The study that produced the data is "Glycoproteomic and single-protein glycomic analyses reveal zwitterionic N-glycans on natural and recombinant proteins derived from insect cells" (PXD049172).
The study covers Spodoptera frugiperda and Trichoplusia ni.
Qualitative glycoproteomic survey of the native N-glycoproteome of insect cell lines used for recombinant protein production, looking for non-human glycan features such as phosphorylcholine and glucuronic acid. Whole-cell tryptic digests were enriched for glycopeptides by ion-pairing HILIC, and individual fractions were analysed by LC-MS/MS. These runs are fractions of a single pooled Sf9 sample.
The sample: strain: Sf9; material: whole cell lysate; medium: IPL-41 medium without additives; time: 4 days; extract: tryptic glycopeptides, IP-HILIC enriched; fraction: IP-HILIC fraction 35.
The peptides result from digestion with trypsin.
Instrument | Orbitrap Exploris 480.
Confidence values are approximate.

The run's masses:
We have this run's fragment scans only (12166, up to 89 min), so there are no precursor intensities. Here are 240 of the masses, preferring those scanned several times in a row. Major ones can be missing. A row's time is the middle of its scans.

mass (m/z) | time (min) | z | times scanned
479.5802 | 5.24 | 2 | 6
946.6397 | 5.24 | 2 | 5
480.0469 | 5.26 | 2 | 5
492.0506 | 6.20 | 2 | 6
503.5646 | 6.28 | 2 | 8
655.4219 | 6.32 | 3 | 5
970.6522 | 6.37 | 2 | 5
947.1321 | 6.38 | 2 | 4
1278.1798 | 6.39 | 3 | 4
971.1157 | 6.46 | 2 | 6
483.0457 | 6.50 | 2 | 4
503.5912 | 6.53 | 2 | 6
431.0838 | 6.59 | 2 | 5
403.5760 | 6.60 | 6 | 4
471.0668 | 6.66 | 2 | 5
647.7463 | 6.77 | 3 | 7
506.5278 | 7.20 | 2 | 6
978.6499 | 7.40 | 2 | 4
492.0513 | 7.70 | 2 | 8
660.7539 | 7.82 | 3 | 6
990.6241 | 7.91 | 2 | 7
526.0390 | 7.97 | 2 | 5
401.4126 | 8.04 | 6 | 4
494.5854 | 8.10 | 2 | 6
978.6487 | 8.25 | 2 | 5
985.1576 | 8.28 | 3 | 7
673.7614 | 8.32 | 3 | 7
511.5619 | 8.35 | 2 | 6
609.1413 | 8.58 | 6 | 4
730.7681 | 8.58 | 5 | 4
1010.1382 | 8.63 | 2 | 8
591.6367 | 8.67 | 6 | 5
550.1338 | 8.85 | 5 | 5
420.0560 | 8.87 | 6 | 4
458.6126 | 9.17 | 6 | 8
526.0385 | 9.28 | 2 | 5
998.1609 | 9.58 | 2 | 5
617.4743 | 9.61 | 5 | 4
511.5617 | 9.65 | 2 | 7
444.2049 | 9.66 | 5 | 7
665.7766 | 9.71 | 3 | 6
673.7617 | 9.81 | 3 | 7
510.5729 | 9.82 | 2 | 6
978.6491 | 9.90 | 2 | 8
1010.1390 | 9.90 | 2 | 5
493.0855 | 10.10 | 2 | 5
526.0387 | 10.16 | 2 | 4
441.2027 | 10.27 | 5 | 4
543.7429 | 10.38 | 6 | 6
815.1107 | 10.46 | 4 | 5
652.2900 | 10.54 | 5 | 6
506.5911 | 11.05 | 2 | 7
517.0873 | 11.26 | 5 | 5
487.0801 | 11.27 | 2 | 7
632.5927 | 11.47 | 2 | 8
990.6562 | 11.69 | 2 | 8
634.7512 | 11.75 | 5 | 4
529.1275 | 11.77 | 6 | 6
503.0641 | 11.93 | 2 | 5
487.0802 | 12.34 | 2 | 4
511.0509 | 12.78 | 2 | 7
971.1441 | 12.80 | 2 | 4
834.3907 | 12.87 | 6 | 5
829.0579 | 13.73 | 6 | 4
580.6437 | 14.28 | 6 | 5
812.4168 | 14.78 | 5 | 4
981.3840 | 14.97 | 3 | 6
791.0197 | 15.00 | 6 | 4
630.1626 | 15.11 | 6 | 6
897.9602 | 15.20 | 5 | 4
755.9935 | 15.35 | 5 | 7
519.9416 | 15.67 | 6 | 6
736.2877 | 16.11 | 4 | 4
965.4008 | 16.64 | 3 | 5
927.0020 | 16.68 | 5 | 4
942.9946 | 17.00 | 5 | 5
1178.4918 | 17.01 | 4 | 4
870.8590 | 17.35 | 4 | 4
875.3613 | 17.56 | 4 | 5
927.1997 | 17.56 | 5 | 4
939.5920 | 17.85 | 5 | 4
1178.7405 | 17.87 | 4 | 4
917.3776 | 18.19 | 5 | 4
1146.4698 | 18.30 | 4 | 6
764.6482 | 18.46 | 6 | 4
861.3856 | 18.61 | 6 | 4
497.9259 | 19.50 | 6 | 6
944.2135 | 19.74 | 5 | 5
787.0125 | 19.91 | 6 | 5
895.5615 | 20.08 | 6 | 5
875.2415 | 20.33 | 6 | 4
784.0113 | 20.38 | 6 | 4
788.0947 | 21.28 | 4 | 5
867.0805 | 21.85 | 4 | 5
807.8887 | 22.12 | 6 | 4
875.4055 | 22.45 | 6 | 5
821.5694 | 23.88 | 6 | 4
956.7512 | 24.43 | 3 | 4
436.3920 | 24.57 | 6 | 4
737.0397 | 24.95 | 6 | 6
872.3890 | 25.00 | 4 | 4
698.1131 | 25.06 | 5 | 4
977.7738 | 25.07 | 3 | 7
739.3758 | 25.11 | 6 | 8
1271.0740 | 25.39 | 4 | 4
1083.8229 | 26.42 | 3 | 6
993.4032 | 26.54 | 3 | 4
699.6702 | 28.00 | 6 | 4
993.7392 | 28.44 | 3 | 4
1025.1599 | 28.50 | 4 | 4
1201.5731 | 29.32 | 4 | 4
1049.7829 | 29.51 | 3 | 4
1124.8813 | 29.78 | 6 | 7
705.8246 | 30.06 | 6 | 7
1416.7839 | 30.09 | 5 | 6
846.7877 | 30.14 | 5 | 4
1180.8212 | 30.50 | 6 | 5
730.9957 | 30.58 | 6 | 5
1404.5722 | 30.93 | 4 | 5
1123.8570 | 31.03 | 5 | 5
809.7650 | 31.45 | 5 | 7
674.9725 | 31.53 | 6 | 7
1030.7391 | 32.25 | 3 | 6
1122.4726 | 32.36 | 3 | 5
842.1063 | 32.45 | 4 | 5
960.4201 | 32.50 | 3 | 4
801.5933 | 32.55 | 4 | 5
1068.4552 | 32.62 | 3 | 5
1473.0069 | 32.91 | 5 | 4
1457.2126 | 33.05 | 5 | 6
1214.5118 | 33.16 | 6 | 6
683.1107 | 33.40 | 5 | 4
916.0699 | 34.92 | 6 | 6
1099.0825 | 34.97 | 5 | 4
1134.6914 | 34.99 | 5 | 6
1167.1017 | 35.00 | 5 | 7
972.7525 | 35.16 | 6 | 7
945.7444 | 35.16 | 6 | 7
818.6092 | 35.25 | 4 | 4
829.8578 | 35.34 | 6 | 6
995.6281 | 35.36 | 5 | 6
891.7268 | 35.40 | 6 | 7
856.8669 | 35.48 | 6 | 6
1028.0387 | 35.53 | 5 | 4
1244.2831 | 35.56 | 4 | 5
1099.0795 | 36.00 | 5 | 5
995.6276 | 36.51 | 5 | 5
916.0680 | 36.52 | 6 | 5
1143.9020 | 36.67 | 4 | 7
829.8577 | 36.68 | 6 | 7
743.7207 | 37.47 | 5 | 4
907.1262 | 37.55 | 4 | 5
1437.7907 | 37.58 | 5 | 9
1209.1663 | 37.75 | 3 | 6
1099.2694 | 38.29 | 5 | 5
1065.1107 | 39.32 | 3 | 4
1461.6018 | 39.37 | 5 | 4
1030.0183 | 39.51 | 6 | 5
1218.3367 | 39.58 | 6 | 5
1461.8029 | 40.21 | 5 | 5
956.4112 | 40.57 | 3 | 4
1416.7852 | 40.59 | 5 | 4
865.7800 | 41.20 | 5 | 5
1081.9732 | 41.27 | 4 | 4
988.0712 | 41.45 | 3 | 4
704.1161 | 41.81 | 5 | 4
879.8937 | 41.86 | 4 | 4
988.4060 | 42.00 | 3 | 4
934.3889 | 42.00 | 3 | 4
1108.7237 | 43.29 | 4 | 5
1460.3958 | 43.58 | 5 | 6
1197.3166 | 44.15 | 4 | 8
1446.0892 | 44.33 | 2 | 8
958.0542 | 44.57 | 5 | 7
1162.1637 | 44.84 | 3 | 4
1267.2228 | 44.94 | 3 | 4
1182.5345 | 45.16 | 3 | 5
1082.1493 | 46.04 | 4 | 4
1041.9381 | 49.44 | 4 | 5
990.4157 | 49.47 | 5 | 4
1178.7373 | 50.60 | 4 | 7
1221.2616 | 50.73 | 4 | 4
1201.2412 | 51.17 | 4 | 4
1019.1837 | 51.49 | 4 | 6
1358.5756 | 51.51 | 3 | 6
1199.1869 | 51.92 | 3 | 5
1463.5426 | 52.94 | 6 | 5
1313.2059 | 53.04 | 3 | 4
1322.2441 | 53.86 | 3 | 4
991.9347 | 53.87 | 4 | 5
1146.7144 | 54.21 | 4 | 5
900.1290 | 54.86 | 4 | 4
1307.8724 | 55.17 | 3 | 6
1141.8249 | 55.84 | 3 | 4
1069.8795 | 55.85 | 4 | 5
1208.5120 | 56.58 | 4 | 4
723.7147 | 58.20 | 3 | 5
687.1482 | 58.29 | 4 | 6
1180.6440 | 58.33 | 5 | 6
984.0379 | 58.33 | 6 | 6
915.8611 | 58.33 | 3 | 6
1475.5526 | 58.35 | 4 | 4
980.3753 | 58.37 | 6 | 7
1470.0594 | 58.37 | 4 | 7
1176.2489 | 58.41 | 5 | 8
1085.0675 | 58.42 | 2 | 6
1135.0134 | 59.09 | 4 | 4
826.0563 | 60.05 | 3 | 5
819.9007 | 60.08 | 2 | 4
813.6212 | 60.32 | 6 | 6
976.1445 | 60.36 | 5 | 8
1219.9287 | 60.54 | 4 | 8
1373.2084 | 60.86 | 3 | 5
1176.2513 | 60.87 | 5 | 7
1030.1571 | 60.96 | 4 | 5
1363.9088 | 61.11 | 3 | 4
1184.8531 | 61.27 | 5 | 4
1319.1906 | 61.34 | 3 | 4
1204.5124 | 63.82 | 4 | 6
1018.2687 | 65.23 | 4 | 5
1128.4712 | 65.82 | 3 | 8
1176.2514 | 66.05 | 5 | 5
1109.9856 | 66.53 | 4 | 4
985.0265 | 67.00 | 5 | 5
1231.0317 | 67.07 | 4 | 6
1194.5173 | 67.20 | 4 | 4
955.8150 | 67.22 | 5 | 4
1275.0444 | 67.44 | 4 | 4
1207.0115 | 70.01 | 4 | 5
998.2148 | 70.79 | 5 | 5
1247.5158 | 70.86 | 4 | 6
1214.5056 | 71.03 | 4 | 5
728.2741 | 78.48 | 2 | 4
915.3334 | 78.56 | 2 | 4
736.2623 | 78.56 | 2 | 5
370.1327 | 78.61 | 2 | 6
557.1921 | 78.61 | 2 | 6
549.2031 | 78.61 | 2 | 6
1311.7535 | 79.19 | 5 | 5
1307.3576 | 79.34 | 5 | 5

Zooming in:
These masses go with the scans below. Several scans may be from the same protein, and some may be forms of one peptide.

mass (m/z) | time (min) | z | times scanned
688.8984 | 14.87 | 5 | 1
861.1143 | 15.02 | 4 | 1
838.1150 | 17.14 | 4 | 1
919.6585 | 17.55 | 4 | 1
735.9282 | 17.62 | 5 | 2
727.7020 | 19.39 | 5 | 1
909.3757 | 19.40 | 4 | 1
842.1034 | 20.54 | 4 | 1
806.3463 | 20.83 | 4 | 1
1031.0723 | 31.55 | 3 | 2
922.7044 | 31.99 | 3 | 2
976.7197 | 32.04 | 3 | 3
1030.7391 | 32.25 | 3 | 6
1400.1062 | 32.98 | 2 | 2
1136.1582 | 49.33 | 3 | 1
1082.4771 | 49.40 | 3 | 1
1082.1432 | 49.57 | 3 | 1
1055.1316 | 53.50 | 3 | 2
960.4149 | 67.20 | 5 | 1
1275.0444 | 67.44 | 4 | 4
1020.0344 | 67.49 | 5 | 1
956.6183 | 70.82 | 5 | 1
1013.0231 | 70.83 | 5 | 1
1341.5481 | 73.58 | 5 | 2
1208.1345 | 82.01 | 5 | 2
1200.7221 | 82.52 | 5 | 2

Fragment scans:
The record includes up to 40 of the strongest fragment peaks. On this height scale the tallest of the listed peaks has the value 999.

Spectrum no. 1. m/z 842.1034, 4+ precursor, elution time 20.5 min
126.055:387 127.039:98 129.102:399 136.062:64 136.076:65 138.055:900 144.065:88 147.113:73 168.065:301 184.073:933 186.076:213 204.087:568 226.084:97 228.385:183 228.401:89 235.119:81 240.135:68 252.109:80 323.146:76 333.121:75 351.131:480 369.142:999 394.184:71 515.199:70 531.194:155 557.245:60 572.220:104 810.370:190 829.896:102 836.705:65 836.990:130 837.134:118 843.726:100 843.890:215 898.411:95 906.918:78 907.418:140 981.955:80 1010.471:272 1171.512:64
Best hit: not identified

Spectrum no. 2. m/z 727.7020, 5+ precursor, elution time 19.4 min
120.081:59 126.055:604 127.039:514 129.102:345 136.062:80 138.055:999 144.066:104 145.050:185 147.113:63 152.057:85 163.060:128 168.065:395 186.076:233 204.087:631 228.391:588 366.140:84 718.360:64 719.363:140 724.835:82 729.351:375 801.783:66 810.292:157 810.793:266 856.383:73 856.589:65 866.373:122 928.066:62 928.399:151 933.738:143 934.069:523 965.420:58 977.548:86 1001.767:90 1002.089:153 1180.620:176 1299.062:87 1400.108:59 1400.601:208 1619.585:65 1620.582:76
Best hit: unidentified

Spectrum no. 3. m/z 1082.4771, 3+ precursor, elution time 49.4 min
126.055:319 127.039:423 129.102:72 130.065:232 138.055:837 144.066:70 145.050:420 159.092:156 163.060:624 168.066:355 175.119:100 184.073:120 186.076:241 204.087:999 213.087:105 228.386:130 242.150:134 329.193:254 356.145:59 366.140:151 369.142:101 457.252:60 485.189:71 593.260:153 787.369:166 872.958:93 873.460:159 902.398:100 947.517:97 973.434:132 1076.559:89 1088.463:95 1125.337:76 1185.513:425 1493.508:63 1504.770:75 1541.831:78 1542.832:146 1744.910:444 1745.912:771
Best hit: unknown

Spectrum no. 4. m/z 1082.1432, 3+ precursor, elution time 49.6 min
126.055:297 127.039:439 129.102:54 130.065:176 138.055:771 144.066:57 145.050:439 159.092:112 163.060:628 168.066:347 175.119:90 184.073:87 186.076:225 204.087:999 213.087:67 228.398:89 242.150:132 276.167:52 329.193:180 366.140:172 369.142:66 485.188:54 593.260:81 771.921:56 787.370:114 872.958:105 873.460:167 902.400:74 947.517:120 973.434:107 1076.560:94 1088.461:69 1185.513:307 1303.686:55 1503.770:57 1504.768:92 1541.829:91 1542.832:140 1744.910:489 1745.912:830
Best hit: LQEANLEGALN(HexNAc2Hex8)LTR
Chance of being right: 0.90
From: SFRICE_023162 (SFRICE_023162, A0A2H1VGF8)
Identified fragments: HexNAc 204.087, Y1 13C 1745.912, HexNAc fragment 138.055, Y1 1744.910, HexNAc-2H2O 168.066, HexNAc-H2O 186.076, HexHexNAc 366.140, Y1 2+ 13C 873.460, Y0 13C 1542.832, b2 242.150, Y1 2+ 872.958, Y0 1541.829, y1 175.119, HexNAc fragment 144.066, y2 276.167

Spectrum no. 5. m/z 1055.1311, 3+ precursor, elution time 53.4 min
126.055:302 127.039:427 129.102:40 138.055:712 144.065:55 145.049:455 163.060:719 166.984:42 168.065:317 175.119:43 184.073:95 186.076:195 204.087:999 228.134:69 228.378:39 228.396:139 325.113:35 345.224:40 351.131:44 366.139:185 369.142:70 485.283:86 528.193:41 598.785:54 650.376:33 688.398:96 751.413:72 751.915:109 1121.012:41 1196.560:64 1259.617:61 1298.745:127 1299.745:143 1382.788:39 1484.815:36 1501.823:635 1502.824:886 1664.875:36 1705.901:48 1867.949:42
Best hit: INLGN(HexNAc2Hex9)VTLEGLR
Chance of being right: 0.90
From: SFRICE_023162 (SFRICE_023162, A0A2H1VGF8)
Identified fragments: HexNAc 204.087, Y1 13C 1502.824, HexNAc fragment 138.055, Y1 1501.823, HexNAc-2H2O 168.065, HexNAc-H2O 186.076, HexHexNAc 366.139, Y0 13C 1299.745, Y0 1298.745, Y1 2+ 13C 751.915, y6 688.398, Y1 2+ 751.413, b2 228.134, HexNAc fragment 144.065, y1 175.119, Hex2HexNAc 528.193, y3 345.224

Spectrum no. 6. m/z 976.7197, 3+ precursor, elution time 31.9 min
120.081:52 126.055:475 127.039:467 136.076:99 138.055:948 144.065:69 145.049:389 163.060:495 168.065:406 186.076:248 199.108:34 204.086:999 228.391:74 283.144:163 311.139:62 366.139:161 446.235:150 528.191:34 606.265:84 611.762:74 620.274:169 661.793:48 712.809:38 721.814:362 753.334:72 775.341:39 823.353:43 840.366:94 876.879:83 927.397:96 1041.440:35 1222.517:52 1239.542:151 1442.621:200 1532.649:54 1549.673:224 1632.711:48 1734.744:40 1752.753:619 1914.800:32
Best hit: YFPTN(HexNAc2Hex6)SSFC(cam)PSSR
Chance of being right: 0.90
From: NPC intracellular cholesterol transporter 1 isoform X1 (LOC118272229, A0A9R0DMH8)
Identified fragments: HexNAc 204.086, HexNAc fragment 138.055, Y1 1752.753, HexNAc-2H2O 168.065, HexNAc-H2O 186.076, Y0 1549.673, y11 2+ 620.274, a2 283.144, HexHexNAc 366.139, y11 1239.542, y4 446.235, imm. Y 136.076, y8 927.397, y7 840.366, y5 606.265, Y1 2+ 876.879, y11-NH3 2+ 611.762, y6 753.334, HexNAc fragment 144.065, b2 311.139, y11-NH3 1222.517, imm. F 120.081, Y0 2+ 775.341, y9 1041.440, int PT 199.108, Hex2HexNAc 528.191

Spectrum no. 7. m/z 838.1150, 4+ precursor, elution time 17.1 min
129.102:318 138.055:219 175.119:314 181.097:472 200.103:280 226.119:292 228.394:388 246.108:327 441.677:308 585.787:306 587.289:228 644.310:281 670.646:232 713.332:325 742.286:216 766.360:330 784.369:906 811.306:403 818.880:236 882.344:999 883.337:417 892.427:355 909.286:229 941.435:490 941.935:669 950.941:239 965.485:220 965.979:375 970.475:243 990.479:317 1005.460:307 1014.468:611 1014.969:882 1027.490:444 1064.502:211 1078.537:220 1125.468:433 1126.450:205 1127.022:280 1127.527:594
Best hit: SGTPAVGAHRKS(ph)PTADQGTQVGSVAS(ph)GSS(ph)QQR
Chance of being right: 0.50
Lower-ranked matches: SGTPAVGAHRKS(ph)PTADQGTQVGSVAS(ph)GS(ph)SQQR, 0.30
From: Large ribosomal subunit protein eL18 (LOC118272864, A0A9R0ET10), if the peptide is right
Identified fragments (best match): y8-H3PO4 882.344, b20 2+ 13C 1014.969, b19-H2O 2+ 13C 941.935, b20 2+ 1014.468, b23-H2O 2+ 13C 1127.527, b19-H2O 2+ 941.435, y11-H3PO4 1125.468, y7-H3PO4 811.306, b20-H3PO4 2+ 13C 965.979, b3 246.108, y1 175.119, y8-H3PO4 2+ 441.677, b20-H2O 2+ 1005.460, y6-H3PO4 644.310, b23-H2O 2+ 1127.022, y7 909.286, y5-H3PO4 587.289, b20-H3PO4 2+ 965.485, y6 742.286

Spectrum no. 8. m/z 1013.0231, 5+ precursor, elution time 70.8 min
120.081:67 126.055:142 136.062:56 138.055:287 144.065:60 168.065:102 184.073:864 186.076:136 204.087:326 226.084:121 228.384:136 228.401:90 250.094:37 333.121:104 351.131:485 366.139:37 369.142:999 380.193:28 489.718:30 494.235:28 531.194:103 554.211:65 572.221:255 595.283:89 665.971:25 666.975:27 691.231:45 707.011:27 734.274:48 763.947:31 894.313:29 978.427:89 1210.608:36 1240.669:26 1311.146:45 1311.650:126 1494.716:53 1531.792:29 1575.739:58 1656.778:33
Best hit: no reliable match

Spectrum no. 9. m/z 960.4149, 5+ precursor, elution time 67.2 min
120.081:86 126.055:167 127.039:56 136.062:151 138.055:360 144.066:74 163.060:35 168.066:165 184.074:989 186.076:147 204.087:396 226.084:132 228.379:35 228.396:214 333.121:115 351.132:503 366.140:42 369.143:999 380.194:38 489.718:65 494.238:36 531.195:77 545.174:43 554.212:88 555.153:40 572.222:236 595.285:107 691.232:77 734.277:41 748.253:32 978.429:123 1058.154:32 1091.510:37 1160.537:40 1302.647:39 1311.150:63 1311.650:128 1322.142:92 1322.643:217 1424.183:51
Best hit: unassigned

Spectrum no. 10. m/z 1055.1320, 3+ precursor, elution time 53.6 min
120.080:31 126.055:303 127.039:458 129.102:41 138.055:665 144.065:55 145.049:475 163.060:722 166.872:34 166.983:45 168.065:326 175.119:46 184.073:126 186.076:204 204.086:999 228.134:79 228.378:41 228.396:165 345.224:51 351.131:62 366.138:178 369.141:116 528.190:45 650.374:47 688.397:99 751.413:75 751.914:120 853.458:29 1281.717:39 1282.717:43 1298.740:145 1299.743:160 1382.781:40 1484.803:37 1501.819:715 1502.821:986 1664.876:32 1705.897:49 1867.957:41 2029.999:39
Best hit: INLGN(HexNAc2Hex9)VTLEGLR
Chance of being right: 0.90
From: SFRICE_023162 (SFRICE_023162, A0A2H1VGF8)
Identified fragments: HexNAc 204.086, Y1 13C 1502.821, Y1 1501.819, HexNAc fragment 138.055, HexNAc-2H2O 168.065, HexNAc-H2O 186.076, HexHexNAc 366.138, Y0 13C 1299.743, Y0 1298.740, Y1 2+ 13C 751.914, y6 688.397, b2 228.134, Y1 2+ 751.413, HexNAc fragment 144.065, y3 345.224, y1 175.119, Hex2HexNAc 528.190

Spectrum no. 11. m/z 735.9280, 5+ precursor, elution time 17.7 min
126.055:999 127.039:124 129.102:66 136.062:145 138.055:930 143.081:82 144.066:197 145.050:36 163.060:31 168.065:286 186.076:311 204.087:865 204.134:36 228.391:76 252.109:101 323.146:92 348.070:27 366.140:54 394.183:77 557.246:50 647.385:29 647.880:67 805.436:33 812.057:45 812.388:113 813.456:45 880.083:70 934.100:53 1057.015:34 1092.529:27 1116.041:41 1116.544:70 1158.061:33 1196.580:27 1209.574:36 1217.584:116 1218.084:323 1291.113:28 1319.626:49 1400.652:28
Best hit: GGHAAYGQAVNYHMVN(HexNAc4Hex3Fuc1)KSQAK
Chance of being right: 0.90
From: NPC intracellular cholesterol transporter 1 isoform X1 (LOC118272229, A0A9R0DMH8)
Identified fragments: HexNAc fragment 138.055, HexNAc 204.087, Y1 2+ 13C 1218.084, HexNAc-H2O 186.076, HexNAc-2H2O 168.065, HexNAc fragment 144.066, Y1 2+ 1217.584, Y1 3+ 13C 812.388, b3 252.109, b4 323.146, int AA 143.081, b5 394.183, Y0 2+ 13C 1116.544, y1-H2O 129.102, HexHexNAc 366.140, b6 557.246, Y1 3+ 812.057, Y0 2+ 1116.041

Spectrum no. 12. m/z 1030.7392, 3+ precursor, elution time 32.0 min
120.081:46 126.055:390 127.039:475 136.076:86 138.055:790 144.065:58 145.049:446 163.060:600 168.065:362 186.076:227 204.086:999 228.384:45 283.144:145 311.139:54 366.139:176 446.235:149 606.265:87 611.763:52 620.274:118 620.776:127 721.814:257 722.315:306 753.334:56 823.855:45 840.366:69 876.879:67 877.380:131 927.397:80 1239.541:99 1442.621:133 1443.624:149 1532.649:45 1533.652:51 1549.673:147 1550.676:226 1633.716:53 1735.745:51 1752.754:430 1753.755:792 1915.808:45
Best hit: YFPTN(HexNAc2Hex7)SSFC(cam)PSSR
Chance of being right: 0.90
From: NPC intracellular cholesterol transporter 1 isoform X1 (LOC118272229, A0A9R0DMH8)
Identified fragments: HexNAc 204.086, Y1 13C 1753.755, HexNAc fragment 138.055, Y1 1752.754, HexNAc-2H2O 168.065, HexNAc-H2O 186.076, Y0 13C 1550.676, HexHexNAc 366.139, y4 446.235, Y0 1549.673, a2 283.144, Y1 2+ 13C 877.380, y11 2+ 13C 620.776, y11 2+ 620.274, y11 1239.541, y5 606.265, imm. Y 136.076, y8 927.397, y7 840.366, Y1 2+ 876.879, HexNAc fragment 144.065, y6 753.334, b2 311.139, y11-NH3 2+ 611.763, imm. F 120.081

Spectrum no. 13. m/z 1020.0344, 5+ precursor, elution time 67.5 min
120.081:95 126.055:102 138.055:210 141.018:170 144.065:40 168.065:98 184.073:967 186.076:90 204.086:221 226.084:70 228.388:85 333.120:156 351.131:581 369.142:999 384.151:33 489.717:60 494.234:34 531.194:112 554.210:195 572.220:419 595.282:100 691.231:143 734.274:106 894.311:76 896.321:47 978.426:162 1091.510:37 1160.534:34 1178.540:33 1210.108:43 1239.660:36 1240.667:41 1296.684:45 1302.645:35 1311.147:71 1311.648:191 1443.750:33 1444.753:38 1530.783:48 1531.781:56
Best hit: none found

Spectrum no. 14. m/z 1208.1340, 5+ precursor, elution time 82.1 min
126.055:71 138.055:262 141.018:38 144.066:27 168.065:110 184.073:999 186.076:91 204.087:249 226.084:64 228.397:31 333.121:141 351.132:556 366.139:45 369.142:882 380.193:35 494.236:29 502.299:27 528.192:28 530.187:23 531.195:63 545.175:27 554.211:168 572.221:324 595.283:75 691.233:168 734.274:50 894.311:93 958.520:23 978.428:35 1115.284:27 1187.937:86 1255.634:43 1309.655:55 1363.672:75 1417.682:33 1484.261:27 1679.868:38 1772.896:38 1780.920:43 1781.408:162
Best hit: unknown

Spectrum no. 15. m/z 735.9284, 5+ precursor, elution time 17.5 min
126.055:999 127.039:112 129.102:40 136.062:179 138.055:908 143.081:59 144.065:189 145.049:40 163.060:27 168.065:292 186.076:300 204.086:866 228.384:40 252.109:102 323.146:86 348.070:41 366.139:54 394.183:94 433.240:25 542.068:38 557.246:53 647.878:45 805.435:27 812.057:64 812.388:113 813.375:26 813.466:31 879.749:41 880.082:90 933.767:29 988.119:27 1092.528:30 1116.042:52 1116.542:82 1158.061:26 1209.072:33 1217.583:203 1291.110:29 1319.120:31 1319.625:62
Best hit: GGHAAYGQAVNYHMVN(HexNAc4Hex3Fuc1)KSQAK
Chance of being right: 0.90
From: NPC intracellular cholesterol transporter 1 isoform X1 (LOC118272229, A0A9R0DMH8)
Identified fragments: HexNAc fragment 138.055, HexNAc 204.086, HexNAc-H2O 186.076, HexNAc-2H2O 168.065, Y1 2+ 1217.583, HexNAc fragment 144.065, Y1 3+ 13C 812.388, b3 252.109, b5 394.183, Y2 3+ 13C 880.082, b4 323.146, Y0 2+ 13C 1116.542, Y1 3+ 812.057, Y2 2+ 13C 1319.625, int AA 143.081, HexHexNAc 366.139, b6 557.246, Y0 2+ 1116.042, Y2 3+ 879.749, y1-H2O 129.102, Y2 2+ 1319.120, Y3 3+ 933.767, y4 433.240

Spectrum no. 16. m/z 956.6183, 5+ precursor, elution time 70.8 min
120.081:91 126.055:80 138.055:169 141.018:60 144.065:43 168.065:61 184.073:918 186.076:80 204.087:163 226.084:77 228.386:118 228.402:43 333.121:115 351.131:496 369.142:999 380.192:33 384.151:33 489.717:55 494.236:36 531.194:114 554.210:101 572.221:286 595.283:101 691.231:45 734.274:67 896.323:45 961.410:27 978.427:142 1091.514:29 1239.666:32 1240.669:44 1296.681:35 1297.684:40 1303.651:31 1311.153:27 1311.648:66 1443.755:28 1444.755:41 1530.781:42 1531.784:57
Best hit: no reliable match

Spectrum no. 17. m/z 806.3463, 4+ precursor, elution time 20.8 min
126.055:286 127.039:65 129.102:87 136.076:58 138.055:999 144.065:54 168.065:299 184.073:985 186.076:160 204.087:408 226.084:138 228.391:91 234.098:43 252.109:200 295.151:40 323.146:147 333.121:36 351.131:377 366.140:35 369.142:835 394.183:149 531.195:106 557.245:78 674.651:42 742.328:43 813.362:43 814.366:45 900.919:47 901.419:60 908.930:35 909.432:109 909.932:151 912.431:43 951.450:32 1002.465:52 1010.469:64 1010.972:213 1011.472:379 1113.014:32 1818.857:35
Best hit: GGHAAYGQAVNYHMVNK plus an N-glycan near 1404 Da; its composition is open, taking the precursor as the M+2 isotope peak
Chance of being right: 0.90
From: NPC intracellular cholesterol transporter 1 isoform X1 (LOC118272229, A0A9R0DMH8)
Identified fragments: HexNAc fragment 138.055, HexNAc 204.087, HexNAc-2H2O 168.065, b3 252.109, HexNAc-H2O 186.076, b5 394.183, b4 323.146, y1-H2O 129.102, b6 557.245, Y1 2+ 1010.469, imm. Y 136.076, HexNAc fragment 144.065, b9 13C 814.366, b8 742.328, b3-H2O 234.098, b10 912.431, b9 813.362, a4 295.151, Y0 2+ 908.930, HexHexNAc 366.140

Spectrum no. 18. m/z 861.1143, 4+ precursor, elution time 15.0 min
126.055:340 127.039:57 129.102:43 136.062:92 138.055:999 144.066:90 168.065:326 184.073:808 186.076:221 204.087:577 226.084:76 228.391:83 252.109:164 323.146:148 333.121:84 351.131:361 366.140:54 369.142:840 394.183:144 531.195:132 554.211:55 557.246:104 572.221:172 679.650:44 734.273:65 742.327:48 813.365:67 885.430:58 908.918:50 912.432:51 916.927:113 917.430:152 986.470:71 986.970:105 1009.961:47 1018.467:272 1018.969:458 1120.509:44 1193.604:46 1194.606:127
Best hit: GGHAAYGQAVNYHM(ox)VNK plus an N-glycan near 1607 Da; its composition is open, taking the precursor as the M+2 isotope peak
Chance of being right: 0.90
From: NPC intracellular cholesterol transporter 1 isoform X1 (LOC118272229, A0A9R0DMH8)
Identified fragments: HexNAc fragment 138.055, HexNAc 204.087, Y1 2+ 13C 1018.969, HexNAc-2H2O 168.065, Y1 2+ 1018.467, HexNAc-H2O 186.076, b3 252.109, Y0 2+ 13C 917.430, b4 323.146, b5 394.183, Y0 2+ 916.927, b6 557.246, HexNAc fragment 144.066, b9 813.365, HexHexNAc 366.140, b10 912.432, b8 742.327, y1-H2O 129.102

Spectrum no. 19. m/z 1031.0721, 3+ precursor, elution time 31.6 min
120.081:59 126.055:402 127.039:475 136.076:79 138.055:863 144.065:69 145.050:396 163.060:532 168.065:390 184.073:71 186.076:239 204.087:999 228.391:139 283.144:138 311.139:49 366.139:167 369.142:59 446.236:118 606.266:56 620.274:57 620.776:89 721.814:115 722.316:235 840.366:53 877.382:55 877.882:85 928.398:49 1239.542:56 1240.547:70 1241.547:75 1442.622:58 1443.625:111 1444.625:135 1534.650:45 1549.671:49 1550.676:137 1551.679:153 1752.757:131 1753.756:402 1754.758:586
Best hit: YFPTN(HexNAc2Hex7)SSFC(cam)PSSR as its M+1 isotope
Chance of being right: 0.90
From: NPC intracellular cholesterol transporter 1 isoform X1 (LOC118272229, A0A9R0DMH8)
Identified fragments: HexNAc 204.087, HexNAc fragment 138.055, Y1 13C2 1754.758, Y1 13C 1753.756, HexNAc-2H2O 168.065, HexNAc-H2O 186.076, HexHexNAc 366.139, Y0 13C2 1551.679, a2 283.144, Y0 13C 1550.676, Y1 1752.757, y4 446.236, y11 2+ 13C 620.776, imm. Y 136.076, y11 13C2 1241.547, y11 13C 1240.547, HexNAc fragment 144.065, imm. F 120.081, y11 2+ 620.274, y5 606.266, y11 1239.542, y7 840.366, Y0 1549.671, b2 311.139

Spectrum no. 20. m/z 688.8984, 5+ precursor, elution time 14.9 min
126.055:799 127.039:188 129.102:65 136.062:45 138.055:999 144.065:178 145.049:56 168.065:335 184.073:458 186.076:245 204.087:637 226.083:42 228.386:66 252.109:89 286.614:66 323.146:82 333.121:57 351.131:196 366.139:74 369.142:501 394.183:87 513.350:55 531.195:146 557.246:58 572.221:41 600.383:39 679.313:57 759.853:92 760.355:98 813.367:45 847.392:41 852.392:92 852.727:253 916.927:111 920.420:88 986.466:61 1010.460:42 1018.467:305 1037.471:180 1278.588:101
Best hit: GGHAAYGQAVNYHM(ox)VNK with an N-glycan of about 1607 Da, composition not settled, taking the precursor as the M+1 isotope peak
Chance of being right: 0.90
From: NPC intracellular cholesterol transporter 1 isoform X1 (LOC118272229, A0A9R0DMH8)
Identified fragments: HexNAc fragment 138.055, HexNAc 204.087, HexNAc-2H2O 168.065, Y1 2+ 1018.467, HexNAc-H2O 186.076, HexNAc fragment 144.065, Y0 2+ 916.927, b3 252.109, b5 394.183, b4 323.146, HexHexNAc 366.139, y1-H2O 129.102, b6 557.246, Y1 3+ 679.313, b9 813.367

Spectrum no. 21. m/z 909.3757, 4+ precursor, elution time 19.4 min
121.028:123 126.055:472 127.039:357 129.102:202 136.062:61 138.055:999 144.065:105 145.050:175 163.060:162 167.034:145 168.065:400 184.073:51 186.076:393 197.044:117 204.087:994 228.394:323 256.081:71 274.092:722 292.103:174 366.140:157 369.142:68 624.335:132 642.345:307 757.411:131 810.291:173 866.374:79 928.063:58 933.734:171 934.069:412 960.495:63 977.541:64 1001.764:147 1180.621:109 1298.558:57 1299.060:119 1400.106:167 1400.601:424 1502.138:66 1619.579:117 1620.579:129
Best hit: unassigned

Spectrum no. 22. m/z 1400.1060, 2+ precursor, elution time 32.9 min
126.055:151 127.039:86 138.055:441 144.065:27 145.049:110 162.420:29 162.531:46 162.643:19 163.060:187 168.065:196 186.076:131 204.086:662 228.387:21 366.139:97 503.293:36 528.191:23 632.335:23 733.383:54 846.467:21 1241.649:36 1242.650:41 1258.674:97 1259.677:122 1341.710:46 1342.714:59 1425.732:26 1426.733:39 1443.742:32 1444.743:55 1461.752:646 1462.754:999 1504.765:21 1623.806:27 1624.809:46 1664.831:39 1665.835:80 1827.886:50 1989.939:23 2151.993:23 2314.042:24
Best hit: GVAAN(HexNAc2Hex7)LTETLNR
Chance of being right: 0.90
From: NPC intracellular cholesterol transporter 1 isoform X1 (LOC118272229, A0A9R0DMH8)
Identified fragments: Y1 13C 1462.754, HexNAc 204.086, Y1 1461.752, HexNAc fragment 138.055, HexNAc-2H2O 168.065, HexNAc-H2O 186.076, Y0 13C 1259.677, HexHexNAc 366.139, Y0 1258.674, y6 733.383, Y2 1664.831, y4 503.293, HexNAc fragment 144.065, Hex2HexNAc 528.191, y5 632.335, y7 846.467

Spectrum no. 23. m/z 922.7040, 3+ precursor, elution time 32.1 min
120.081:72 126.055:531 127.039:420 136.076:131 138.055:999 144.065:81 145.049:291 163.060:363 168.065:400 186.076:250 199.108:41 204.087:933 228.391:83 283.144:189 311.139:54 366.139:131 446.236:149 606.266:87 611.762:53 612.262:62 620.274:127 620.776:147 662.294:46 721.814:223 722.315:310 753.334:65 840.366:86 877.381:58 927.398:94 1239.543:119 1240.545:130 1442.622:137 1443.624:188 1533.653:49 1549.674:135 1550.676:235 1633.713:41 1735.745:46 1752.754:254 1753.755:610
Best hit: YFPTN(HexNAc2Hex5)SSFC(cam)PSSR
Chance of being right: 0.90
From: NPC intracellular cholesterol transporter 1 isoform X1 (LOC118272229, A0A9R0DMH8)
Identified fragments: HexNAc fragment 138.055, HexNAc 204.087, HexNAc-2H2O 168.065, Y1 1752.754, HexNAc-H2O 186.076, Y0 13C 1550.676, a2 283.144, y4 446.236, y11 2+ 13C 620.776, Y0 1549.674, imm. Y 136.076, HexHexNAc 366.139, y11 13C 1240.545, y11 2+ 620.274, y11 1239.543, y8 927.398, y5 606.266, y7 840.366, HexNAc fragment 144.065, imm. F 120.081, y6 753.334, y11-NH3 2+ 13C 612.262, b2 311.139, y11-NH3 2+ 611.762, int PT 199.108

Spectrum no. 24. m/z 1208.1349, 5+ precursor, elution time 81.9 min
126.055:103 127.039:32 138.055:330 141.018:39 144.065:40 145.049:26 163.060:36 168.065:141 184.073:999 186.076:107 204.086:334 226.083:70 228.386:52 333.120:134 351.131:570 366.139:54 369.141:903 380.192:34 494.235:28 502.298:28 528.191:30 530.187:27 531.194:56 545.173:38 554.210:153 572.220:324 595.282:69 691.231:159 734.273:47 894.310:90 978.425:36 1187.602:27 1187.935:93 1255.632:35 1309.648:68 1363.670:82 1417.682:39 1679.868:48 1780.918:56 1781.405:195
Best hit: no confident match

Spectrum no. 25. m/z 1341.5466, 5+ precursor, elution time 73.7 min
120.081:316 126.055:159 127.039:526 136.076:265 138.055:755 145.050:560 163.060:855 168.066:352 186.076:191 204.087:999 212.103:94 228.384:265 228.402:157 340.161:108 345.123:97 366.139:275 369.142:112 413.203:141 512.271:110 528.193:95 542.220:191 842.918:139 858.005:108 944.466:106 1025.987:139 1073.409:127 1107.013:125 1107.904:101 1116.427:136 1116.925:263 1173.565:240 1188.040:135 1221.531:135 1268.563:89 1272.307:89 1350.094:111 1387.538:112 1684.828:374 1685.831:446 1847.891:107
Best hit: not identified

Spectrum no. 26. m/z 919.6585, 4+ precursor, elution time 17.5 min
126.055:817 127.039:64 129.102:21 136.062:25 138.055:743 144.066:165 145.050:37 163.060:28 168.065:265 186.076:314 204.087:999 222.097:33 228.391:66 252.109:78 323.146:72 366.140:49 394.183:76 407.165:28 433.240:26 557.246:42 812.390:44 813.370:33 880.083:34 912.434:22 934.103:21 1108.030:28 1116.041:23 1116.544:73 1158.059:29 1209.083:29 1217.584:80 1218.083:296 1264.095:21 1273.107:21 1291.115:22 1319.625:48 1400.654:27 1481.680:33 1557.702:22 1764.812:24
Best hit: GGHAAYGQAVNYHMVNKSQAK, glycosylated (about 1445 Da of glycan, composition uncertain)
Chance of being right: 0.90
From: NPC intracellular cholesterol transporter 1 isoform X1 (LOC118272229, A0A9R0DMH8)
Identified fragments: HexNAc 204.087, HexNAc fragment 138.055, HexNAc-H2O 186.076, HexNAc-2H2O 168.065, HexNAc fragment 144.066, Y1 2+ 1217.584, b3 252.109, b5 394.183, b4 323.146, HexHexNAc 366.140, b6 557.246, b9 813.370, y4 433.240, Y0 2+ 1116.041, b10 912.434, y1-H2O 129.102

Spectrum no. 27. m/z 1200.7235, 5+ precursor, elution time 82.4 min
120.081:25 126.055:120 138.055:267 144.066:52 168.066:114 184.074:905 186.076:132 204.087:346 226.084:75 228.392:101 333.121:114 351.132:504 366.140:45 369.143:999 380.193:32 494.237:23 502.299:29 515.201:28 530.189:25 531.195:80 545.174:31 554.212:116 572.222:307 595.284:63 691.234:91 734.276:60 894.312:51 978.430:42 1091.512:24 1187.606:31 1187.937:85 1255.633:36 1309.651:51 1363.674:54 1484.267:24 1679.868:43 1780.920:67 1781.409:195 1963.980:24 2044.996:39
Best hit: no peptide assigned

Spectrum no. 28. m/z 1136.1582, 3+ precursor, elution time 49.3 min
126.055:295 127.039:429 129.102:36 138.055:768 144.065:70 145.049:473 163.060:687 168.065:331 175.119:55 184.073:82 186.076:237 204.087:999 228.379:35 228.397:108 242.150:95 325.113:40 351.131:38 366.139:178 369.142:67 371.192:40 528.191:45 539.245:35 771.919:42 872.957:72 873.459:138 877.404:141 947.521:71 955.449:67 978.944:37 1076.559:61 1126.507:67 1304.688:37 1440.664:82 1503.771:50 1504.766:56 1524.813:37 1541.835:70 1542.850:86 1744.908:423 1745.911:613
Best hit: LQEANLEGALN(HexNAc2Hex9)LTR
Chance of being right: 0.90
From: SFRICE_023162 (SFRICE_023162, A0A2H1VGF8)
Identified fragments: HexNAc 204.087, HexNAc fragment 138.055, Y1 13C 1745.911, Y1 1744.908, HexNAc-2H2O 168.065, HexNAc-H2O 186.076, HexHexNAc 366.139, Y1 2+ 13C 873.459, b2 242.150, Y0 13C 1542.850, Y1 2+ 872.957, Y0 1541.835, HexNAc fragment 144.065, y1 175.119, Hex2HexNAc 528.191, b3 371.192, b5-NH3 539.245

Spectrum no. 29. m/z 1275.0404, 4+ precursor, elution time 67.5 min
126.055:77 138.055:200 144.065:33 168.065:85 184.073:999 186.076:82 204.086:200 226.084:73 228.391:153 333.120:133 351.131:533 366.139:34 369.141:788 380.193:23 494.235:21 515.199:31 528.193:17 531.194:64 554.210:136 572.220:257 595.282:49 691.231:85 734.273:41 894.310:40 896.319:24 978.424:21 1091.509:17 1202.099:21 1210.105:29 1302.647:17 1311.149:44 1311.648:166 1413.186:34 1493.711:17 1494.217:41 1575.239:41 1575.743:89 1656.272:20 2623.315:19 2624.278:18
Best hit: IEHNTPNGDISFGPVFN(HexNAc6Hex9)ATFLK as its M+2 isotope
Chance of being right: 0.90
From: NPC intracellular cholesterol transporter 1 isoform X1 (LOC118272229, A0A9R0DMH8)
Identified fragments: HexNAc fragment 138.055, HexNAc 204.086, Y1 2+ 13C 1311.648, HexNAc-2H2O 168.065, HexNAc-H2O 186.076, b5 595.282, Y1 2+ 1311.149, Y3 2+ 13C 1494.217, HexHexNAc 366.139, HexNAc fragment 144.065, b3 380.193, b9 978.424, b4 494.235, b10 1091.509, Hex2HexNAc 528.193, Y3 2+ 1493.711

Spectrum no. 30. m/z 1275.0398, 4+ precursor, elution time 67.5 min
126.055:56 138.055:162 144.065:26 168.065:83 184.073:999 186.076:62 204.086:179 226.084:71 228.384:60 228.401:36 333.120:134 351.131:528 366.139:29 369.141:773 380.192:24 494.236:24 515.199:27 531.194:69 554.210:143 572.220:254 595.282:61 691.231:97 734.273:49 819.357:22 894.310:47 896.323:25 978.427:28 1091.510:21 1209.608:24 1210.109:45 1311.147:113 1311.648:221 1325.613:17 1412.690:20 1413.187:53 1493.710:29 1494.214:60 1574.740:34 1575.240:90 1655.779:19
Best hit: IEHNTPNGDISFGPVFN(HexNAc6Hex9)ATFLK as its M+2 isotope
Chance of being right: 0.90
From: NPC intracellular cholesterol transporter 1 isoform X1 (LOC118272229, A0A9R0DMH8)
Identified fragments: Y1 2+ 13C 1311.648, HexNAc 204.086, HexNAc fragment 138.055, Y1 2+ 1311.147, Y4 2+ 13C 1575.240, HexNAc-2H2O 168.065, HexNAc-H2O 186.076, b5 595.282, Y3 2+ 13C 1494.214, Y2 2+ 13C 1413.187, Y0 2+ 13C 1210.109, Y4 2+ 1574.740, Y3 2+ 1493.710, HexHexNAc 366.139, b9 978.427, HexNAc fragment 144.065, b3 380.192, Y0 2+ 1209.608, b4 494.236, b10 1091.510, Y2 2+ 1412.690, Y5 2+ 1655.779, b12 1325.613

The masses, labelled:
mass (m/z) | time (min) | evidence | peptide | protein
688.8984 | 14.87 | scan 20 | GGHAAYGQAVNYHM(ox)VNK carrying about 1607 Da of N-glycan of unsettled composition, taking the precursor as the M+1 isotope peak | NPC intracellular cholesterol transporter 1 isoform X1 (A0A9R0DMH8)
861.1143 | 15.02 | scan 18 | GGHAAYGQAVNYHM(ox)VNK, glycosylated (about 1607 Da of glycan, composition uncertain), taking the precursor as the M+2 isotope peak | NPC intracellular cholesterol transporter 1 isoform X1 (A0A9R0DMH8)
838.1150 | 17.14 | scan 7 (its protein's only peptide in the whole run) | SGTPAVGAHRKS(ph)PTADQGTQVGSVAS(ph)GSS(ph)QQR (only a guess) | Large ribosomal subunit protein eL18 (A0A9R0ET10), if the peptide is right (rests on one peptide)
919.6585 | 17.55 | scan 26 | GGHAAYGQAVNYHMVNKSQAK plus an N-glycan near 1445 Da; its composition is open | NPC intracellular cholesterol transporter 1 isoform X1 (A0A9R0DMH8)
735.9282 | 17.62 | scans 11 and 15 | GGHAAYGQAVNYHMVN(HexNAc4Hex3Fuc1)KSQAK | NPC intracellular cholesterol transporter 1 isoform X1 (A0A9R0DMH8)
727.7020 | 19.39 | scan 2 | no label | -
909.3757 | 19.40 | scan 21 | no label | -
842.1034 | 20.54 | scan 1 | no label | -
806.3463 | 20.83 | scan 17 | GGHAAYGQAVNYHMVNK plus an N-glycan near 1404 Da; its composition is open, taking the precursor as the M+2 isotope peak | NPC intracellular cholesterol transporter 1 isoform X1 (A0A9R0DMH8)
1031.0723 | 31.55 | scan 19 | YFPTN(HexNAc2Hex7)SSFC(cam)PSSR as its M+1 isotope | NPC intracellular cholesterol transporter 1 isoform X1 (A0A9R0DMH8)
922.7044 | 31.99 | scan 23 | YFPTN(HexNAc2Hex5)SSFC(cam)PSSR | NPC intracellular cholesterol transporter 1 isoform X1 (A0A9R0DMH8)
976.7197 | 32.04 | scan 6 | YFPTN(HexNAc2Hex6)SSFC(cam)PSSR | NPC intracellular cholesterol transporter 1 isoform X1 (A0A9R0DMH8)
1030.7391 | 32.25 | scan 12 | YFPTN(HexNAc2Hex7)SSFC(cam)PSSR | NPC intracellular cholesterol transporter 1 isoform X1 (A0A9R0DMH8)
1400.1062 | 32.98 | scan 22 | GVAAN(HexNAc2Hex7)LTETLNR | NPC intracellular cholesterol transporter 1 isoform X1 (A0A9R0DMH8)
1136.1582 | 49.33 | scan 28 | LQEANLEGALN(HexNAc2Hex9)LTR | SFRICE_023162 (A0A2H1VGF8)
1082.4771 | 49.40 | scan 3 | no label | -
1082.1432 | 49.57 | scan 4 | LQEANLEGALN(HexNAc2Hex8)LTR | SFRICE_023162 (A0A2H1VGF8)
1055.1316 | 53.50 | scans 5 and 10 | INLGN(HexNAc2Hex9)VTLEGLR | SFRICE_023162 (A0A2H1VGF8)
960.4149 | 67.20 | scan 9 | no label | -
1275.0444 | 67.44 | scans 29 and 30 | IEHNTPNGDISFGPVFN(HexNAc6Hex9)ATFLK as its M+2 isotope | NPC intracellular cholesterol transporter 1 isoform X1 (A0A9R0DMH8)
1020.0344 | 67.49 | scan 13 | no label | -
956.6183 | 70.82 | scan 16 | no label | -
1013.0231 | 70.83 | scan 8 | no label | -
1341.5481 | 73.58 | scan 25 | no label | -
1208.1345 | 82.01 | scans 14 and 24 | no label | -
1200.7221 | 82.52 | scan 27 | no label | -

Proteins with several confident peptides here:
- Scans 4, 5, 10 and 28: 2 peptides of SFRICE_023162 (SFRICE_023162, A0A2H1VGF8). These scans cover residues 1318-1329 and 1349-1362 of its 2055 residues.
- Scans 6, 11, 12, 15, 17, 18, 19, 20, 22, 23, 26, 29 and 30: 5 peptides of NPC intracellular cholesterol transporter 1 isoform X1 (LOC118272229, A0A9R0DMH8). These scans cover residues 454-475, 991-1003, 1046-1066 and 1094-1105 of its 1338 residues.